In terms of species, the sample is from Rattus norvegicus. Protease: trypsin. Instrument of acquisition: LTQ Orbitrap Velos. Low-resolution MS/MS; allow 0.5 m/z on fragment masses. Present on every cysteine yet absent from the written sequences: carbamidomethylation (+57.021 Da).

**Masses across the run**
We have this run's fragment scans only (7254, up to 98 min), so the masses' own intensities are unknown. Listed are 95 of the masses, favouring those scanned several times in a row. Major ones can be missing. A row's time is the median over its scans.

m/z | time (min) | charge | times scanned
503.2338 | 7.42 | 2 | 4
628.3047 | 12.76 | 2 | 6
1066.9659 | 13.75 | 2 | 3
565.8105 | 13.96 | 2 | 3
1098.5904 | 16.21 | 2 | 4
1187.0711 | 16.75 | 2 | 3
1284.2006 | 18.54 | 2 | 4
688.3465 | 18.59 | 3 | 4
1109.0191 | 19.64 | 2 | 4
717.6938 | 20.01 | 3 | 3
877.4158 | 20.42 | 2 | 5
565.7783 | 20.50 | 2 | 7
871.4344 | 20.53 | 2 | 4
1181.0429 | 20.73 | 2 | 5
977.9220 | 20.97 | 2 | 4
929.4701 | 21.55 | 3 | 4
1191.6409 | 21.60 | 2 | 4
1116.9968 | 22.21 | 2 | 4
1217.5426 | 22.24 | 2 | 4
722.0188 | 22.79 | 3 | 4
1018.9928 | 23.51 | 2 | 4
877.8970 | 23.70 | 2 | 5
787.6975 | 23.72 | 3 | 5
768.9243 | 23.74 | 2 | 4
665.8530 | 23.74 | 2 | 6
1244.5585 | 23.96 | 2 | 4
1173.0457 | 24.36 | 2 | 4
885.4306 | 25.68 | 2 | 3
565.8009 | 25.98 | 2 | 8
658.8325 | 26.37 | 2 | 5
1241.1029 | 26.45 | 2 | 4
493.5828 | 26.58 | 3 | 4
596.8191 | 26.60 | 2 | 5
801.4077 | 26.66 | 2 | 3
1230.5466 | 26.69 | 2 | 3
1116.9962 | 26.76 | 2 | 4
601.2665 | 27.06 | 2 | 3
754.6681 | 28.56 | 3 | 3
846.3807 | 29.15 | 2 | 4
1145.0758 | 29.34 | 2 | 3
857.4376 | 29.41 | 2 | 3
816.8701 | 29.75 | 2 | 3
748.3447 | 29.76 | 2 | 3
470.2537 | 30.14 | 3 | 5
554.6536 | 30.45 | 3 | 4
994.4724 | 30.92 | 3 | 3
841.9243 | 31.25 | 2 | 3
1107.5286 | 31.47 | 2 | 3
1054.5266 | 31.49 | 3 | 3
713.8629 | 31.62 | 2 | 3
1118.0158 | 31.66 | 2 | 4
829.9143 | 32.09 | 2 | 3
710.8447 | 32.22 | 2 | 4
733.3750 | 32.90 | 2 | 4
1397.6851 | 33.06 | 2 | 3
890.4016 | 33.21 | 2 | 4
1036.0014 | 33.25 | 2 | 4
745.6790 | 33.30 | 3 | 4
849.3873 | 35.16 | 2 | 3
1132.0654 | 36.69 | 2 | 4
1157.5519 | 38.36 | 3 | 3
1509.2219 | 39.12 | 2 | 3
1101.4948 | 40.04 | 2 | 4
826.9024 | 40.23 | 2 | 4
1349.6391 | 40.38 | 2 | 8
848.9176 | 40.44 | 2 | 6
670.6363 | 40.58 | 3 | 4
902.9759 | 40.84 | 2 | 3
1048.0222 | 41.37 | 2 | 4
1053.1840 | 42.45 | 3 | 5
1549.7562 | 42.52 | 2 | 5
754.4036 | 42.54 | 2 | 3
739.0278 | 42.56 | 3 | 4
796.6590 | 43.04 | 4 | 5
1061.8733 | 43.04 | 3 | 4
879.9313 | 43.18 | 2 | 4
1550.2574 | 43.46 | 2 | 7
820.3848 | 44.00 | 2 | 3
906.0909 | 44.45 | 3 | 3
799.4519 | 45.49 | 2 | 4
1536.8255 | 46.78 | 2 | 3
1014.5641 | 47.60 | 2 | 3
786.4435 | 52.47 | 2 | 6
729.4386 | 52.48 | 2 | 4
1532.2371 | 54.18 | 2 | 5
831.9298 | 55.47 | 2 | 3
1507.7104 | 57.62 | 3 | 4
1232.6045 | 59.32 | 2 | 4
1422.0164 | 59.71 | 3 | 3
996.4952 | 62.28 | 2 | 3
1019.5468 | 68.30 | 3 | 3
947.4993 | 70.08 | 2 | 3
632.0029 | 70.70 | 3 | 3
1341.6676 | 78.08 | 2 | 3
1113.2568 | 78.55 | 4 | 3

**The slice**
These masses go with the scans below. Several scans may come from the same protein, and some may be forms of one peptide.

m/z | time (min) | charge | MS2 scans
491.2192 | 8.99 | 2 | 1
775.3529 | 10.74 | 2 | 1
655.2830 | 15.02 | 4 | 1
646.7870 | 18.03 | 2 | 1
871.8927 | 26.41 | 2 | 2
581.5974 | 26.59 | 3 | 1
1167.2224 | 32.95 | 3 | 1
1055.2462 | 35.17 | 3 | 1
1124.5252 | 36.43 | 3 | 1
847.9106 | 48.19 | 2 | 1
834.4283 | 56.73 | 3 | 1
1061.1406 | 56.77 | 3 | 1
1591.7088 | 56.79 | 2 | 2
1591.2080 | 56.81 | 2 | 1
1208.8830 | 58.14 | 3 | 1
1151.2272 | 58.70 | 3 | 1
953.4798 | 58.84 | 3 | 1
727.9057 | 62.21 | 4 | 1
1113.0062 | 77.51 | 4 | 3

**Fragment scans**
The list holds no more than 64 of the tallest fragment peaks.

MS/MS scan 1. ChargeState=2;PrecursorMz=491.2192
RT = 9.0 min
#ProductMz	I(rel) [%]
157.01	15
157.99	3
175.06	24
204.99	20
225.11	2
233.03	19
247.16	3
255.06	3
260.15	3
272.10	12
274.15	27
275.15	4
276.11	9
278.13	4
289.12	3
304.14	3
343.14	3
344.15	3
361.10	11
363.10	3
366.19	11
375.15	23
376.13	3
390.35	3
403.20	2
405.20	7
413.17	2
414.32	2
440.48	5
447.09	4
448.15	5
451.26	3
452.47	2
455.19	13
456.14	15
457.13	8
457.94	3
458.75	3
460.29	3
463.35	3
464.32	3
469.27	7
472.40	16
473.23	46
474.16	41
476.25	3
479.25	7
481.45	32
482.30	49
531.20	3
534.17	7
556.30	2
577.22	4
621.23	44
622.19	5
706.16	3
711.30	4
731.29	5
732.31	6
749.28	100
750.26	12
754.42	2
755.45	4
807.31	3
Explained peaks:
ion	m/z
y6	749.28
prec-H2O++	482.30
y5	621.23
y1	175.06
y6++	375.15
a2	204.99
b2	233.03
y1-H2O	157.01
y6 iso1	750.26
b3	361.10
y6-H2O++	366.19
y2	276.11
y3	405.20
y4	534.17
y6-NH3	732.31
y5 iso1	622.19
y6-H2O	731.29
b4	448.15
b5	577.22
b3-NH3	344.15
b7	807.31
b6	706.16
b3-H2O	343.14
Hits:
  TMQSEETR - near certain, 99%
From: Calcium/calmodulin-dependent protein kinase type II subunit delta (Camk2d, P15791)

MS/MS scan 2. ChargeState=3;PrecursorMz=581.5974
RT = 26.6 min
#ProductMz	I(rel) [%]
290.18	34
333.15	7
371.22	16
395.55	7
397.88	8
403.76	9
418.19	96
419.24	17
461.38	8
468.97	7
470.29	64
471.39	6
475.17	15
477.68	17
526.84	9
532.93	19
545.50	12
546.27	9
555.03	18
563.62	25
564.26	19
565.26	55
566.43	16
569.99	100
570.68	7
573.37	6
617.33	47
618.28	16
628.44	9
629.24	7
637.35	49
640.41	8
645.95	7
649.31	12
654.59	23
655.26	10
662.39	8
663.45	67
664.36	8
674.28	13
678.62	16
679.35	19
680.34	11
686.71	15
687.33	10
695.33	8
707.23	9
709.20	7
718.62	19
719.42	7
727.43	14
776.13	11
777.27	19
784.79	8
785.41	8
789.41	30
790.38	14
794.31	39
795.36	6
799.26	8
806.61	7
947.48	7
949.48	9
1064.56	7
Explained peaks:
ion	m/z
y3	418.19
b11++	663.45
b4	470.29
y4	565.26
y10++	637.35
b5	617.33
y6	794.31
y2	290.18
b7	789.41
y9++	563.62
b9++	532.93
y5	679.35
y6-NH3	777.27
y3 iso1	419.24
y7++	477.68
b5 iso1	618.28
b3	371.22
y4 iso1	566.43
y11++	686.71
b8++	475.17
b12++	727.43
b7 iso1	790.38
b6	674.28
y5 iso1	680.34
b8	949.48
y6++	397.88
b13++	784.79
b9	1064.56
y6 iso1	795.36
b4 iso1	471.39
Hits:
  KLEVFGDCDNFQDR - near certain, 99%
From: Gamma-crystallin N (Crygn, D3ZEG1)

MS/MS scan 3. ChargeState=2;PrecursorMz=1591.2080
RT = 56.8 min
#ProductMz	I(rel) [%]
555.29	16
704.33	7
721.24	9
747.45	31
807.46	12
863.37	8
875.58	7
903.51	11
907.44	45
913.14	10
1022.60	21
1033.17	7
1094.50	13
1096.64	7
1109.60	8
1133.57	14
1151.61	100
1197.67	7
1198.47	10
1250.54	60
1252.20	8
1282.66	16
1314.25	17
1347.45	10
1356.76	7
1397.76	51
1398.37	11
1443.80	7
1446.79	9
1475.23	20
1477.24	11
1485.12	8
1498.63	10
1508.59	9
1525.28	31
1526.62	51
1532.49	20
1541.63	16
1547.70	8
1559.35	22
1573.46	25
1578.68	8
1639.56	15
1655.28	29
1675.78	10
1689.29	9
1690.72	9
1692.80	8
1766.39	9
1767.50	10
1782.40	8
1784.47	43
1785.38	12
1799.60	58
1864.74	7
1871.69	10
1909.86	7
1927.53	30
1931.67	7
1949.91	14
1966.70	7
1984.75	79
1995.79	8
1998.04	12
Explained peaks:
ion	m/z
y9	1151.61
y16	1984.75
y10	1250.54
y14	1799.60
y11	1397.76
y12	1526.62
y7	907.44
b15	1784.47
y6	747.45
y8	1022.60
y21++	1282.66
y13	1639.56
y9-H2O	1133.57
a7	807.46
b15 iso1	1785.38
y24++	1477.24
y22++	1347.45
y12-H2O	1508.59
b10	1197.67
y16-H2O	1966.70
b16	1931.67
b9	1096.64
y15-H2O	1909.86
Hits:
  IDIFEGCNFTGQCLEFVEDCPFLQSR - near certain, 99%
From: Gamma-crystallin N (Crygn, D3ZEG1)

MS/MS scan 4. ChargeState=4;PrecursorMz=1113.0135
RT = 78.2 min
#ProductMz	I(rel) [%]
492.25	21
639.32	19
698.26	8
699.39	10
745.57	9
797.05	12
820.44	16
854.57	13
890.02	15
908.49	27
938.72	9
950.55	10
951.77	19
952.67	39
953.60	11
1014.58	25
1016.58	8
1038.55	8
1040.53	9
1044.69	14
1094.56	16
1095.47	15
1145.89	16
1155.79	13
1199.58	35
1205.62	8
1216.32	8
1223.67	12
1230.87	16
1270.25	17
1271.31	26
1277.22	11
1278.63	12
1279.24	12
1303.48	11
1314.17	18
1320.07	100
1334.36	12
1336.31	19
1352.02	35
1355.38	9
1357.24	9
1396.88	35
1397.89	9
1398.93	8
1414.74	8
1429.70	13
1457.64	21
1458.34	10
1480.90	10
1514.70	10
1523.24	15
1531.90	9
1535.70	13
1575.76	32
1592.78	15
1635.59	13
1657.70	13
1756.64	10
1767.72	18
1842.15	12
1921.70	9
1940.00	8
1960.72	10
Explained peaks:
ion	m/z
b36+++	1320.07
y21++ or b33+++	1199.58
b30++	1575.76
b8	908.49
b35+++	1271.31
y8	1014.58
y4	492.25
y26++	1457.64
y5	639.32
y24++	1336.31
y27++	1523.24
b16++	890.02
b15	1592.78
b14	1535.70
y7	854.57
b15++	797.05
b34++	1842.15
y23++	1278.63
b24-H2O++	1277.22
y13	1514.70
b7	745.57
b11	1205.62
Hits:
  KGELSDDYPSLQAMGWDGTEVGSFHVQSGAWVCSQFPGYR - very likely, 90%
From: Beta-crystallin A4 (Cryba4, P56374)

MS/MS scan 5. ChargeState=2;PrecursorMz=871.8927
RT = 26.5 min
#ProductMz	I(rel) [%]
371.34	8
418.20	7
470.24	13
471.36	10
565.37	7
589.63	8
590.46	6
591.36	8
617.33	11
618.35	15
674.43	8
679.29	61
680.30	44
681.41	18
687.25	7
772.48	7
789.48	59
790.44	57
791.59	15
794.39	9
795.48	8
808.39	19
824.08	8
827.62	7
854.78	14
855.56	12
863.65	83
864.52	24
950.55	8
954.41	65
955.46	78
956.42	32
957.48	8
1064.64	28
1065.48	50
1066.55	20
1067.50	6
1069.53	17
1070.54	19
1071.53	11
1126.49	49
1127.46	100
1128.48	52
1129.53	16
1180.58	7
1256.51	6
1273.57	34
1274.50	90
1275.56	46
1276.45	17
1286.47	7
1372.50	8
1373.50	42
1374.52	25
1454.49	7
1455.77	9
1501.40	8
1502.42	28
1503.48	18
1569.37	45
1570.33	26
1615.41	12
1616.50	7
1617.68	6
Same neutral mass as scan 2, in a different charge state and at about the same time. Shared peaks include that scan's b5, b6, b7, b9, y3, y4, y5 and y6.
Explained peaks:
ion	m/z
y7	954.41
y5	679.29
b7	789.48
y9	1126.49
y10	1273.57
b9	1064.64
y8	1069.53
b4	470.24
b5	617.33
y6	794.39
y11	1372.50
b6	674.43
b3	371.34
b7-NH3	772.48
y3	418.20
y4	565.37
y10-NH3	1256.51
Hits:
  KLEVFGDCDNFQDR - near certain, 99%
From: Gamma-crystallin N (Crygn, D3ZEG1)

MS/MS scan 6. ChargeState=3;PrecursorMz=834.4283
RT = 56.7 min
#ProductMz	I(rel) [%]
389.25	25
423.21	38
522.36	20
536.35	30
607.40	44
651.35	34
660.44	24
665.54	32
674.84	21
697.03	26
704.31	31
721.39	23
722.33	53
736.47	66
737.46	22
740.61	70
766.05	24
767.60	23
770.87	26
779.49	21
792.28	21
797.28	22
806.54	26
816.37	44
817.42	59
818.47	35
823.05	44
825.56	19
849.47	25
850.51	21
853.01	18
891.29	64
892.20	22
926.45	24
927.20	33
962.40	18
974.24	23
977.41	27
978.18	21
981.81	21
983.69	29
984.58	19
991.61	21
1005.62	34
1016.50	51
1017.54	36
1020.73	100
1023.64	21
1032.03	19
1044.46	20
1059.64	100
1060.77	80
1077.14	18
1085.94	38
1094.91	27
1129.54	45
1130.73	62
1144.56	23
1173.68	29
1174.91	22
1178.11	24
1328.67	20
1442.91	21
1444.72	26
Explained peaks:
ion	m/z
y10	1059.64
y10 iso1	1060.77
y7	736.47
b13++	722.33
b9	1016.50
b10	1129.54
y6	607.40
b20++	1085.94
b9 iso1	1017.54
y5	536.35
b18++	983.69
y11	1173.68
y4	389.25
y8	849.47
b22++	1178.11
b6	660.44
y7 iso1	737.46
b12	1328.67
Hits:
  MQGTLEDQIIQANPLLEAFGNAK - near certain, 99%
From: Myosin heavy chain 13 (Myh13, A0A8I6AIQ9)

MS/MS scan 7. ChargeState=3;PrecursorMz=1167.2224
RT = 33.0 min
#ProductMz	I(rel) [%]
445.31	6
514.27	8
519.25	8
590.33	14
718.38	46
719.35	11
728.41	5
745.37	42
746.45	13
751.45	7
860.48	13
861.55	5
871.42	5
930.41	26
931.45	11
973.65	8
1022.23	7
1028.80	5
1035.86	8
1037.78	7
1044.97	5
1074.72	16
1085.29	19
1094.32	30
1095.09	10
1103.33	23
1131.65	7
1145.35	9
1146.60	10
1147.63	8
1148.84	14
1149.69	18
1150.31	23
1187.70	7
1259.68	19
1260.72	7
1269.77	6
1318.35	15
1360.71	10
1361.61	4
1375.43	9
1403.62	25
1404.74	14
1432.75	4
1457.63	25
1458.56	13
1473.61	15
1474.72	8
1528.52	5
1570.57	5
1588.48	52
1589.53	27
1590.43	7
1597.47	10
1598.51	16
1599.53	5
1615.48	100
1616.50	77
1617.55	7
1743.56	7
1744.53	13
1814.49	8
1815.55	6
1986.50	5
Explained peaks:
ion	m/z
y16	1457.63
y27++	1318.35
y9	860.48
y16 iso1	1458.56
y15	1360.71
y32-H2O++	1597.47
y28++	1375.43
y12	1131.65
b6	751.45
y26++	1269.77
y4	445.31
b30++	1528.52
y9 iso1	861.55
y15 iso1	1361.61
y29++	1432.75
Hits:
  KCFSIDNPGYEPEVVAVHPGGDTVAVGGSDGNVR - very likely, 90%
From: WD repeat-containing protein 1 (Wdr1, Q5RKI0)

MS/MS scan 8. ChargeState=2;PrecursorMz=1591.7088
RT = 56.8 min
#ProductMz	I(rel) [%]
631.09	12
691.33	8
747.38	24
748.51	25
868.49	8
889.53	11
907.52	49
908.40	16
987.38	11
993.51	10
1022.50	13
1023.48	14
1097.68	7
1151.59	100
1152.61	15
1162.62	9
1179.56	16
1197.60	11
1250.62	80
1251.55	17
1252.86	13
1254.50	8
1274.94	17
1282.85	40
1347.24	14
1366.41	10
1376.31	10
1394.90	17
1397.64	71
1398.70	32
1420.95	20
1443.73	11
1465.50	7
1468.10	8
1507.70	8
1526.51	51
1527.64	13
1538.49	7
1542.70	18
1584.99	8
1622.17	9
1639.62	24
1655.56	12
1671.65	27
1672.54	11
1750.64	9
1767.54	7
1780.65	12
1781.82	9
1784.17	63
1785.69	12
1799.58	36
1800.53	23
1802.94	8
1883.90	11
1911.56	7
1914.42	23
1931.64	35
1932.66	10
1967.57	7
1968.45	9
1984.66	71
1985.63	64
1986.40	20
Explained peaks:
ion	m/z
y9	1151.59
y10	1250.62
y11	1397.64
y16	1984.66
y16 iso1	1985.63
y12	1526.51
y7	907.52
y21++	1282.85
y14	1799.58
b16	1931.64
y11 iso1	1398.70
y6	747.38
y13	1639.62
y14 iso1	1800.53
y23++	1420.95
b13	1542.70
y10 iso1	1251.55
y7 iso1	908.40
b10-H2O	1179.56
y9 iso1	1152.61
y22++	1347.24
y12 iso1	1527.64
y8	1022.50
b14	1655.56
b10	1197.60
b16 iso1	1932.66
b11	1254.50
y24-H2O++	1468.10
b15-NH3	1767.54
Hits:
  IDIFEGCNFTGQCLEFVEDCPFLQSR picked at isotope +1 - near certain, 98%
From: Gamma-crystallin N (Crygn, D3ZEG1)

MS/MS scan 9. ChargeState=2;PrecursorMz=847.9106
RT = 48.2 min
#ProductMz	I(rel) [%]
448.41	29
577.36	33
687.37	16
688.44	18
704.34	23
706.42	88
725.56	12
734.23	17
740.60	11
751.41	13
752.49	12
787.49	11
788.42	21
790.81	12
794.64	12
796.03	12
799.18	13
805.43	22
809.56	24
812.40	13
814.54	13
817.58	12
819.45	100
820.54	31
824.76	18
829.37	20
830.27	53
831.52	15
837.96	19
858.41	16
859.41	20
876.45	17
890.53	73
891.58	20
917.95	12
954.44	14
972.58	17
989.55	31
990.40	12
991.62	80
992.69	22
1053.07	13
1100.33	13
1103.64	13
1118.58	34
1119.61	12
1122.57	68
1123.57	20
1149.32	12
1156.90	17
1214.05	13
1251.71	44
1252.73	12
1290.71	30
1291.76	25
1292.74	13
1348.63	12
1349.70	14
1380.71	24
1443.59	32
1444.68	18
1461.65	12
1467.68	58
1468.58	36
Explained peaks:
ion	m/z
y7	819.45
y6	706.42
y9	991.62
y8	890.53
y10	1122.57
y13	1467.68
y11	1251.71
y13 iso1	1468.58
b10	1118.58
y5	577.36
b9	989.55
y7 iso1	820.54
y4	448.41
y12	1380.71
b6	704.34
y9 iso1	992.69
b7	805.43
b7-NH3	788.42
b8-NH3	859.41
y8 iso1	891.58
y10 iso1	1123.57
y6-H2O	688.44
b9-NH3	972.58
b8	876.45
b8-H2O	858.41
b6-NH3	687.37
b9 iso1	990.40
b13	1461.65
b12	1348.63
y11 iso1	1252.73
b10 iso1	1119.61
Hits:
  NLSEEMTALEETISK - near certain, 99%
From: Myosin heavy chain 13 (Myh13, A0A8I6AIQ9)

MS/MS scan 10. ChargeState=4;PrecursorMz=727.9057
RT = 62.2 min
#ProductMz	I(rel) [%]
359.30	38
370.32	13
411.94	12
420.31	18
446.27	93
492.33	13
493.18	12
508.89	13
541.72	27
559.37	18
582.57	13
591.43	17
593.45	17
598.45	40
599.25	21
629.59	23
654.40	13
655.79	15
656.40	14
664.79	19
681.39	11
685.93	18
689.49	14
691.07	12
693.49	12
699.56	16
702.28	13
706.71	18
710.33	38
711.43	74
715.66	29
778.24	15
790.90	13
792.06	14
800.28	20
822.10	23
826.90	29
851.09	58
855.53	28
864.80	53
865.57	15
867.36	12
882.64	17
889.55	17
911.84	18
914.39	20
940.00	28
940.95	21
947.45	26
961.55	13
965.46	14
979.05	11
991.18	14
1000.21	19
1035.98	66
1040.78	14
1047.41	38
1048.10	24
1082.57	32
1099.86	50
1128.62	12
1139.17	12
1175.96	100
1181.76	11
Explained peaks:
ion	m/z
b21++	1175.96
y4	446.27
b6	711.43
y19++	1035.98
b23+++	851.09
y15++	864.80
y20++	1099.86
b5	598.45
b19++	1047.41
y3	359.30
b10	1082.57
b15++	826.90
y11++	629.59
b5 iso1	599.25
y14++	800.28
y12++	685.93
b7++	420.31
y5	559.37
b11++	591.43
y9++	508.89
b11	1181.76
Hits:
  KLENLLQGGEVEEVILQAEKELSLAR - near certain, 99%
From: NADH dehydrogenase [ubiquinone] 1 alpha subcomplex subunit 5 (Ndufa5, Q63362)

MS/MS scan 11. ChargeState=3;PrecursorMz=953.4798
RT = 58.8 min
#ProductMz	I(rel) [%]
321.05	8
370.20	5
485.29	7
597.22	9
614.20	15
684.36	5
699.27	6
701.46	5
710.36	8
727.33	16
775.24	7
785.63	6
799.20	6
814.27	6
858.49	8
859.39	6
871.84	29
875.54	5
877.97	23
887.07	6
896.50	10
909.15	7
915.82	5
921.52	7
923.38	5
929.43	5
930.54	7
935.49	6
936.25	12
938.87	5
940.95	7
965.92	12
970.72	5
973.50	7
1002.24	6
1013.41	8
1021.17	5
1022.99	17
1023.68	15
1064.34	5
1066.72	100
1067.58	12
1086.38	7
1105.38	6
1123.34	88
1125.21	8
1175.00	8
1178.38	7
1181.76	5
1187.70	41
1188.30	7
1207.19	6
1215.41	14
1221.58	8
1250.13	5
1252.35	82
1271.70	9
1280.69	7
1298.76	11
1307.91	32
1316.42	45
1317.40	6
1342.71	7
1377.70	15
Explained peaks:
ion	m/z
y19++	1066.72
y20++	1123.34
y22++	1252.35
y23++	1316.42
y21++	1187.70
y23+++	877.97
y18++	1022.99
b6	727.33
b5	614.20
y17++	965.92
b17++	936.25
b5-NH3	597.22
b6-NH3	710.36
y15++	858.49
b4	485.29
y16++	909.15
b7	814.27
b8	929.43
Hits:
  NLQEEISDLTEQIAETGKNLQEVEK - very likely, 90%
From: Myosin heavy chain 13 (Myh13, A0A8I6AIQ9)

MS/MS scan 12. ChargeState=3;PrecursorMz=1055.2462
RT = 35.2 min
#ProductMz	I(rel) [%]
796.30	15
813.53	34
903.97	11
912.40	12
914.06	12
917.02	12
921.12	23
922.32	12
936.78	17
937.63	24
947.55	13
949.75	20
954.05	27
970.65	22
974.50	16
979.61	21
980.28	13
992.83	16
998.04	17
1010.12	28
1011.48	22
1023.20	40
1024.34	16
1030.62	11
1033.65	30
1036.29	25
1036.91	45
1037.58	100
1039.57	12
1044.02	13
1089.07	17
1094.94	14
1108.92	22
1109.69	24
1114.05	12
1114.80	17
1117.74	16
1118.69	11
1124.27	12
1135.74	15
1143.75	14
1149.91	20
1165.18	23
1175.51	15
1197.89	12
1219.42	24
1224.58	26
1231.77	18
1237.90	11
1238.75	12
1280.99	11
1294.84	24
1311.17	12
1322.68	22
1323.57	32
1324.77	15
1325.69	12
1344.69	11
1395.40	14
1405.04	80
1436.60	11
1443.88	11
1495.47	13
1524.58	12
Explained peaks:
ion	m/z
y25++	1405.04
y12	1323.57
y17++	954.05
y11	1224.58
y8	937.63
b16++	921.12
b17++	970.65
b21++	1149.91
b14++	796.30
b10	1143.75
b27++	1495.47
y20++	1124.27
b20++	1114.05
b9	1030.62
y13	1436.60
Hits:
  INKPIHTIILNPHVHLVGDDAACIAYIR - very likely, 90%
From: Calcium/calmodulin-dependent protein kinase type II subunit delta (Camk2d, P15791)

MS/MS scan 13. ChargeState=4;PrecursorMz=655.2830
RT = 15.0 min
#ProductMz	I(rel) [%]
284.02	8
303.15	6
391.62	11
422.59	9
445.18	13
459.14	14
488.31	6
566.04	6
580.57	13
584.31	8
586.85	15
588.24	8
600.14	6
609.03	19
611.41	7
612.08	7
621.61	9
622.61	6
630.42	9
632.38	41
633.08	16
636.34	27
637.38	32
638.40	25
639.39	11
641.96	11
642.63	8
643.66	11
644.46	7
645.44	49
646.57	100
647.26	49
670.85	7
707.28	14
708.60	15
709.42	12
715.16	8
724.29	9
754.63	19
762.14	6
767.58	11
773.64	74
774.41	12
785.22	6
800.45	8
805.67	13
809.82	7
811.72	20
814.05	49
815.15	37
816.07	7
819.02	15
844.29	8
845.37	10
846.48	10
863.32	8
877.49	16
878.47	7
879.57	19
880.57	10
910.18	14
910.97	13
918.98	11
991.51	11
Explained peaks:
ion	m/z
y20+++	773.64
y14++	814.05
y5	645.44
y16+++	632.38
b5	609.03
y15++	879.57
y15+++	586.85
y3	459.14
b16++	918.98
y6++	391.62
b6	724.29
b2-NH3	284.02
y4	588.24
b7-NH3 or b15-H2O++	844.29
y13++	785.22
Hits:
  WNGHNDHMGSCRPVGMHGEHFR - near certain, 99%
From: Gamma-crystallin N (Crygn, D3ZEG1)

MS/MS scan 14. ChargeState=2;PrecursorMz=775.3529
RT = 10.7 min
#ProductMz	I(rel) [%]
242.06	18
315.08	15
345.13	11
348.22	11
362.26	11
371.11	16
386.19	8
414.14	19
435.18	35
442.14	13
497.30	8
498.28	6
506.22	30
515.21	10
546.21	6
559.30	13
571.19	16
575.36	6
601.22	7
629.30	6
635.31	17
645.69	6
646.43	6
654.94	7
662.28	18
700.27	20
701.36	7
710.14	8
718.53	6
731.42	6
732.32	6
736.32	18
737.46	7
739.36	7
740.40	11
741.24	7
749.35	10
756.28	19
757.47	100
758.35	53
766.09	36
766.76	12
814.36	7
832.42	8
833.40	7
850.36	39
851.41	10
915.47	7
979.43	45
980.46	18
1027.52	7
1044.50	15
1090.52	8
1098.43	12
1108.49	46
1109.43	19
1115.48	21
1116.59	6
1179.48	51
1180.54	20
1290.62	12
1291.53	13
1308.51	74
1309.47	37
Explained peaks:
ion	m/z
y12	1308.51
y11	1179.48
y10	1108.49
y9	979.43
y8	850.36
y12 iso1	1309.47
prec-H2O++	766.09
y4	435.18
y5	506.22
b10	1115.48
b6	700.27
y11 iso1	1180.54
y10 iso1	1109.43
a4	414.14
y7	736.32
y9 iso1	980.46
b2	242.06
y6	635.31
b5	571.19
b3	371.11
b9	1044.50
b4	442.14
y12-NH3	1291.53
b10-NH3	1098.43
y3	348.22
y8 iso1	851.41
y8-H2O	832.42
y10-H2O	1090.52
b8	915.47
b7	814.36
y12++	654.94
b9-NH3	1027.52
b6 iso1	701.36
y7 iso1	737.46
b10 iso1	1116.59
Hits:
  LQEAEENTEASNSK - near certain, 99%
From: Myosin heavy chain 13 (Myh13, A0A8I6AIQ9)

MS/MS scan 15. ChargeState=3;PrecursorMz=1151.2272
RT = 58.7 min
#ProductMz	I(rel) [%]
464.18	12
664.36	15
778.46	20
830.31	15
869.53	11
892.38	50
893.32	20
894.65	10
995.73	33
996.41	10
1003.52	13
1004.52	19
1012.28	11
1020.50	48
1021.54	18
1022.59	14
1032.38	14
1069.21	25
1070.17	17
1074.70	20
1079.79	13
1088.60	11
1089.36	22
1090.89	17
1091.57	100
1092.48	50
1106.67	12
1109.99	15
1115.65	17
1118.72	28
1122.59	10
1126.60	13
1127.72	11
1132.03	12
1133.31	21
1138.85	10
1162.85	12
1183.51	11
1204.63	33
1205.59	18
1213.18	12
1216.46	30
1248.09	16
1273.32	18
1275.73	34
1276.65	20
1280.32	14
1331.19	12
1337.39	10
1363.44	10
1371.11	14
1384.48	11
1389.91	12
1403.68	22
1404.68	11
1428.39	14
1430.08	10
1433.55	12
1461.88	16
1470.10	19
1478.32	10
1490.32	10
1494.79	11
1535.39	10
Explained peaks:
ion	m/z
y10	1091.57
y8	892.38
y10 iso1	1092.48
y9	1020.50
y12	1275.73
y11	1204.63
b23++ or b12	1216.46
y13	1403.68
y8 iso1	893.32
y12 iso1	1276.65
y7	778.46
y9 iso1	1021.54
y11 iso1	1205.59
b8	830.31
y6	664.36
b24++	1280.32
y28+++	1032.38
y9-NH3	1003.52
b20-H2O++ or y30+++	1079.79
b14	1433.55
y4	464.18
b20++	1088.60
b9-H2O	869.53
y13 iso1	1404.68
b25++	1337.39
y27++	1490.32
b27++	1430.08
Hits:
  ITAADKTEGSLEGCLDCLLQALAQNNAETSEK picked at isotope +1 - toss-up, 45%
  ITAADKTEGSLEGCLDCLLQALAQN(+0.98)NAETSEK - long shot, 30%
  ITAADKTEGSLEGCLDCLLQALAQNN(+0.98)AETSEK - long shot, 10%
  ITAADKTEGSLEGCLDCLLQALAQ(+0.98)NNAETSEK - long shot, 5%
  other - long shot, 10%
Either deamidation, or the instrument picked a heavier isotope.
From: Rap1 GTPase-GDP dissociation stimulator 1 (Rap1gds1, A0A0G2K1D2)

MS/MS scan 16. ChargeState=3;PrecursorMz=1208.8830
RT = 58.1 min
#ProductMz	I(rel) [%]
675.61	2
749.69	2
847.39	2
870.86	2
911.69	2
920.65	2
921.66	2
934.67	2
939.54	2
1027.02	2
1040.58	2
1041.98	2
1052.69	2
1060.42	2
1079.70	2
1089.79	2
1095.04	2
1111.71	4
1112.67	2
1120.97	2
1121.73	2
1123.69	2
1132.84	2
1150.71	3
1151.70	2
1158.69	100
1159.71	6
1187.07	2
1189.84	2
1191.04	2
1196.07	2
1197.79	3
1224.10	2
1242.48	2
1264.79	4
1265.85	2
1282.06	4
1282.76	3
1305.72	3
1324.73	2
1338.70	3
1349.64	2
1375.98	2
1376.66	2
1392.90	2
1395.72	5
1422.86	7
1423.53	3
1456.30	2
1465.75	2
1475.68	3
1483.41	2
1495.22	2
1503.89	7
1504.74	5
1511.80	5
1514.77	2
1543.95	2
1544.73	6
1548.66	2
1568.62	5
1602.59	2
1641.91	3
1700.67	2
Explained peaks:
ion	m/z
y23++	1395.72
y26++	1568.62
y22++	1338.70
y24++	1475.68
y12	1465.75
y17++	1041.98
Hits:
  IDIFEGCNFTGQCLEFVEDCPFLQ(+0.98)SRGWAK - toss-up, 45%
  IDIFEGCNFTGQ(+0.98)CLEFVEDCPFLQSRGWAK - long shot, 20%
  other - long shot, 35%
Same sequence; the site is what is uncertain.
From: Gamma-crystallin N (Crygn, D3ZEG1), if the peptide is right

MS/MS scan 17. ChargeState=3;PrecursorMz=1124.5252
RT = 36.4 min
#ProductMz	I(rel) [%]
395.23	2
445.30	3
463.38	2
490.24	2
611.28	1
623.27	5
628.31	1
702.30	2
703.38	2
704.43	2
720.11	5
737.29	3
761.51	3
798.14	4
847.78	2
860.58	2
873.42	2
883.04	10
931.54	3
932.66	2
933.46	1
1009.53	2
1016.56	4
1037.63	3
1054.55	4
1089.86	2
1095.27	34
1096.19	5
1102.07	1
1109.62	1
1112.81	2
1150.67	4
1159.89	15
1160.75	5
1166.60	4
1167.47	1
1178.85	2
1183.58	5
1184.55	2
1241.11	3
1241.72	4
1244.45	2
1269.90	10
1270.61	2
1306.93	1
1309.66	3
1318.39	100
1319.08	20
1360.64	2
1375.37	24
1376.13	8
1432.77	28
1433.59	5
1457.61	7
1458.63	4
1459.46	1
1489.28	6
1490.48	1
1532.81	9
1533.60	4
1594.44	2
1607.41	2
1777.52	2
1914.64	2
Against scan 7, this peptide measures about 128.09 Da lighter. Shared peaks include scan 7's y4, y9, y16, y26++, y27++, y28++ and y29++. Moved by the same mass: scan 7's b6 to 623.27 (b5 here).
Explained peaks:
ion	m/z
y27++	1318.39
y23++	1095.27
y29++	1432.77
y28++	1375.37
y24++	1159.89
y26++	1269.90
y19++	883.04
y31++	1532.81
y16	1457.61
y30++	1489.28
b10	1183.58
b5	623.27
b9	1054.55
y16 iso1	1458.63
b10-NH3	1166.60
y24-H2O++	1150.67
y17++	798.14
y25++	1241.11
y4	445.30
y10	931.54
b6	737.29
y8	761.51
y9	860.58
y18++	847.78
b3	395.23
b10 iso1	1184.55
y7	704.43
b10-NH3 iso1	1167.47
Hits:
  CFSIDNPGYEPEVVAVHPGGDTVAVGGSDGNVR - near certain, 99%
From: WD repeat-containing protein 1 (Wdr1, Q5RKI0)

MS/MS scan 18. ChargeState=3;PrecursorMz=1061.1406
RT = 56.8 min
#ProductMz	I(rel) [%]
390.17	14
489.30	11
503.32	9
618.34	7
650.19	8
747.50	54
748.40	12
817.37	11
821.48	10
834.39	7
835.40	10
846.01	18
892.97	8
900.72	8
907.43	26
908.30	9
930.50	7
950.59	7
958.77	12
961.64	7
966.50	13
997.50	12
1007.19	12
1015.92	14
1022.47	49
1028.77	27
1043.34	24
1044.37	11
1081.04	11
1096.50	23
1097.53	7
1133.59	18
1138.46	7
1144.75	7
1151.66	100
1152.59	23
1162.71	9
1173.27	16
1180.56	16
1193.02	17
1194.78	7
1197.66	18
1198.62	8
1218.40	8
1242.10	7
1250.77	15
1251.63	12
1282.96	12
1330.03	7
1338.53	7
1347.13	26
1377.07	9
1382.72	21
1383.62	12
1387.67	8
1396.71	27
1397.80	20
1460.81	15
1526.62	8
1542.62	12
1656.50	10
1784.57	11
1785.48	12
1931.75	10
Same neutral mass as scan 3, in a different charge state and at about the same time. Shared peaks include scan 3's y6, y7, y8, y9, y10, y12, y21++ and y22++.
Explained peaks:
ion	m/z
y9	1151.66
y6	747.50
y8	1022.47
b23++	1396.71
y7	907.43
y22++	1347.13
b9	1096.50
y9 iso1	1152.59
b12	1382.72
b10	1197.66
y9-H2O	1133.59
b10-NH3	1180.56
y10	1250.77
b24++	1460.81
y3	390.17
b17++	1015.92
b16++	966.50
b13	1542.62
b12 iso1	1383.62
y10 iso1	1251.63
y21++	1282.96
b17-H2O++	1007.19
y6 iso1	748.40
b4	489.30
b7-H2O	817.37
b7	835.40
b16	1931.75
y4	503.32
y7 iso1	908.30
y12	1526.62
b10 iso1	1198.62
b20++	1218.40
b23-H2O++	1387.67
b15++	892.97
y14++	900.72
b19++	1138.46
b5	618.34
b9 iso1	1097.53
Hits:
  IDIFEGCNFTGQCLEFVEDCPFLQSR - near certain, 99%
From: Gamma-crystallin N (Crygn, D3ZEG1)

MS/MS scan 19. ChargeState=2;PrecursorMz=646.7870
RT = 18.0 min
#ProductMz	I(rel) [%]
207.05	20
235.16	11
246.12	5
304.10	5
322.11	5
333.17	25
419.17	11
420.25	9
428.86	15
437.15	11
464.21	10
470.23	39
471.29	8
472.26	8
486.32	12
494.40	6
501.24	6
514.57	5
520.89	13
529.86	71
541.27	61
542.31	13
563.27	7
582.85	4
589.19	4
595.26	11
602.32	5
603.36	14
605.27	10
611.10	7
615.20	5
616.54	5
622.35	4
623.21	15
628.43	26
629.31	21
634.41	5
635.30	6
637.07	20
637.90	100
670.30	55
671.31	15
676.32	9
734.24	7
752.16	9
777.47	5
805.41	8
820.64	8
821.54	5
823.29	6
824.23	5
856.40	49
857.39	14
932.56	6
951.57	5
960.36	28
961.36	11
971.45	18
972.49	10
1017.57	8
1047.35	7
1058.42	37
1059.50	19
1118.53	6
Explained peaks:
ion	m/z
prec-H2O++	637.90
y9++	529.86
y5	541.27
y6	670.30
y7	856.40
y4	470.23
y9	1058.42
b8	960.36
y3	333.17
a2	207.05
y9 iso1	1059.50
y8	971.45
y7++	428.86
y6 iso1	671.31
b5	623.21
y7 iso1	857.39
y10++	603.36
y9-H2O++	520.89
y5 iso1	542.31
y8++	486.32
b4	437.15
a5	595.26
b4-H2O	419.17
b8 iso1	961.36
b2	235.16
b5-H2O	605.27
y8 iso1	972.49
b6	752.16
y4 iso1	471.29
b7-H2O	805.41
b6-H2O	734.24
b9	1047.35
b7	823.29
b10	1118.53
b3-H2O	304.10
y2	246.12
b3	322.11
Hits:
  SFSDWEAHSAR - near certain, 99%
From: Gamma-crystallin N (Crygn, D3ZEG1)

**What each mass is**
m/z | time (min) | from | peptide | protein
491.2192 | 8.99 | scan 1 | TMQSEETR | Camk2d
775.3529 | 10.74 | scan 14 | LQEAEENTEASNSK | Myh13
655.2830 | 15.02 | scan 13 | WNGHNDHMGSCRPVGMHGEHFR | Crygn
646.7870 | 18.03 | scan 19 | SFSDWEAHSAR | Crygn
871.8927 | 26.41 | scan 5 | KLEVFGDCDNFQDR | Crygn
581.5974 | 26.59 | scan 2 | KLEVFGDCDNFQDR | Crygn
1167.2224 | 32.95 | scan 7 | KCFSIDNPGYEPEVVAVHPGGDTVAVGGSDGNVR | Wdr1
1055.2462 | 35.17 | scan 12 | INKPIHTIILNPHVHLVGDDAACIAYIR | Camk2d
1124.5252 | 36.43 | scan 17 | CFSIDNPGYEPEVVAVHPGGDTVAVGGSDGNVR | Wdr1
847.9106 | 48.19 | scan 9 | NLSEEMTALEETISK | Myh13
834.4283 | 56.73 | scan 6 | MQGTLEDQIIQANPLLEAFGNAK | Myh13
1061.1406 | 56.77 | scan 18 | IDIFEGCNFTGQCLEFVEDCPFLQSR | Crygn
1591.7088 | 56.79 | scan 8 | IDIFEGCNFTGQCLEFVEDCPFLQSR picked at isotope +1 | Crygn
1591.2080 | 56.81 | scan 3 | IDIFEGCNFTGQCLEFVEDCPFLQSR | Crygn
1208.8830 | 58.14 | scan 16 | IDIFEGCNFTGQCLEFVEDCPFLQ(+0.98)SRGWAK (only a guess) | Crygn, if the peptide is right
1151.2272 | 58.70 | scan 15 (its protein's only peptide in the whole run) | ITAADKTEGSLEGCLDCLLQALAQNNAETSEK picked at isotope +1 (uncertain) | Rap1gds1 (rests on one peptide)
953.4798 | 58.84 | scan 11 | NLQEEISDLTEQIAETGKNLQEVEK | Myh13
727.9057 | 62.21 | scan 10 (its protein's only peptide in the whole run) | KLENLLQGGEVEEVILQAEKELSLAR | Ndufa5 (rests on one peptide)
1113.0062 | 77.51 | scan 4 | KGELSDDYPSLQAMGWDGTEVGSFHVQSGAWVCSQFPGYR | Cryba4

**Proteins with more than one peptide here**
- Scans 1 and 12: 2 peptides of Calcium/calmodulin-dependent protein kinase type II subunit delta (Camk2d, P15791). These scans cover residues 440-467 and 480-487 of its 533 residues.
- Scans 2, 3, 5, 8, 13, 18 and 19: 4 peptides of Gamma-crystallin N (Crygn, D3ZEG1). These scans cover residues 20-33, 75-122 and 162-172 of its 183 residues. Scan 16 may belong here too.
- Scans 6, 9, 11 and 14: 4 peptides of Myosin heavy chain 13 (Myh13, A0A8I6AIQ9). These scans cover residues 281-303, 1018-1032, 1423-1436 and 1530-1554 of its 1961 residues.
- Scans 7 and 17: 2 peptides of WD repeat-containing protein 1 (Wdr1, Q5RKI0). These scans cover residues 437-470 of its 606 residues.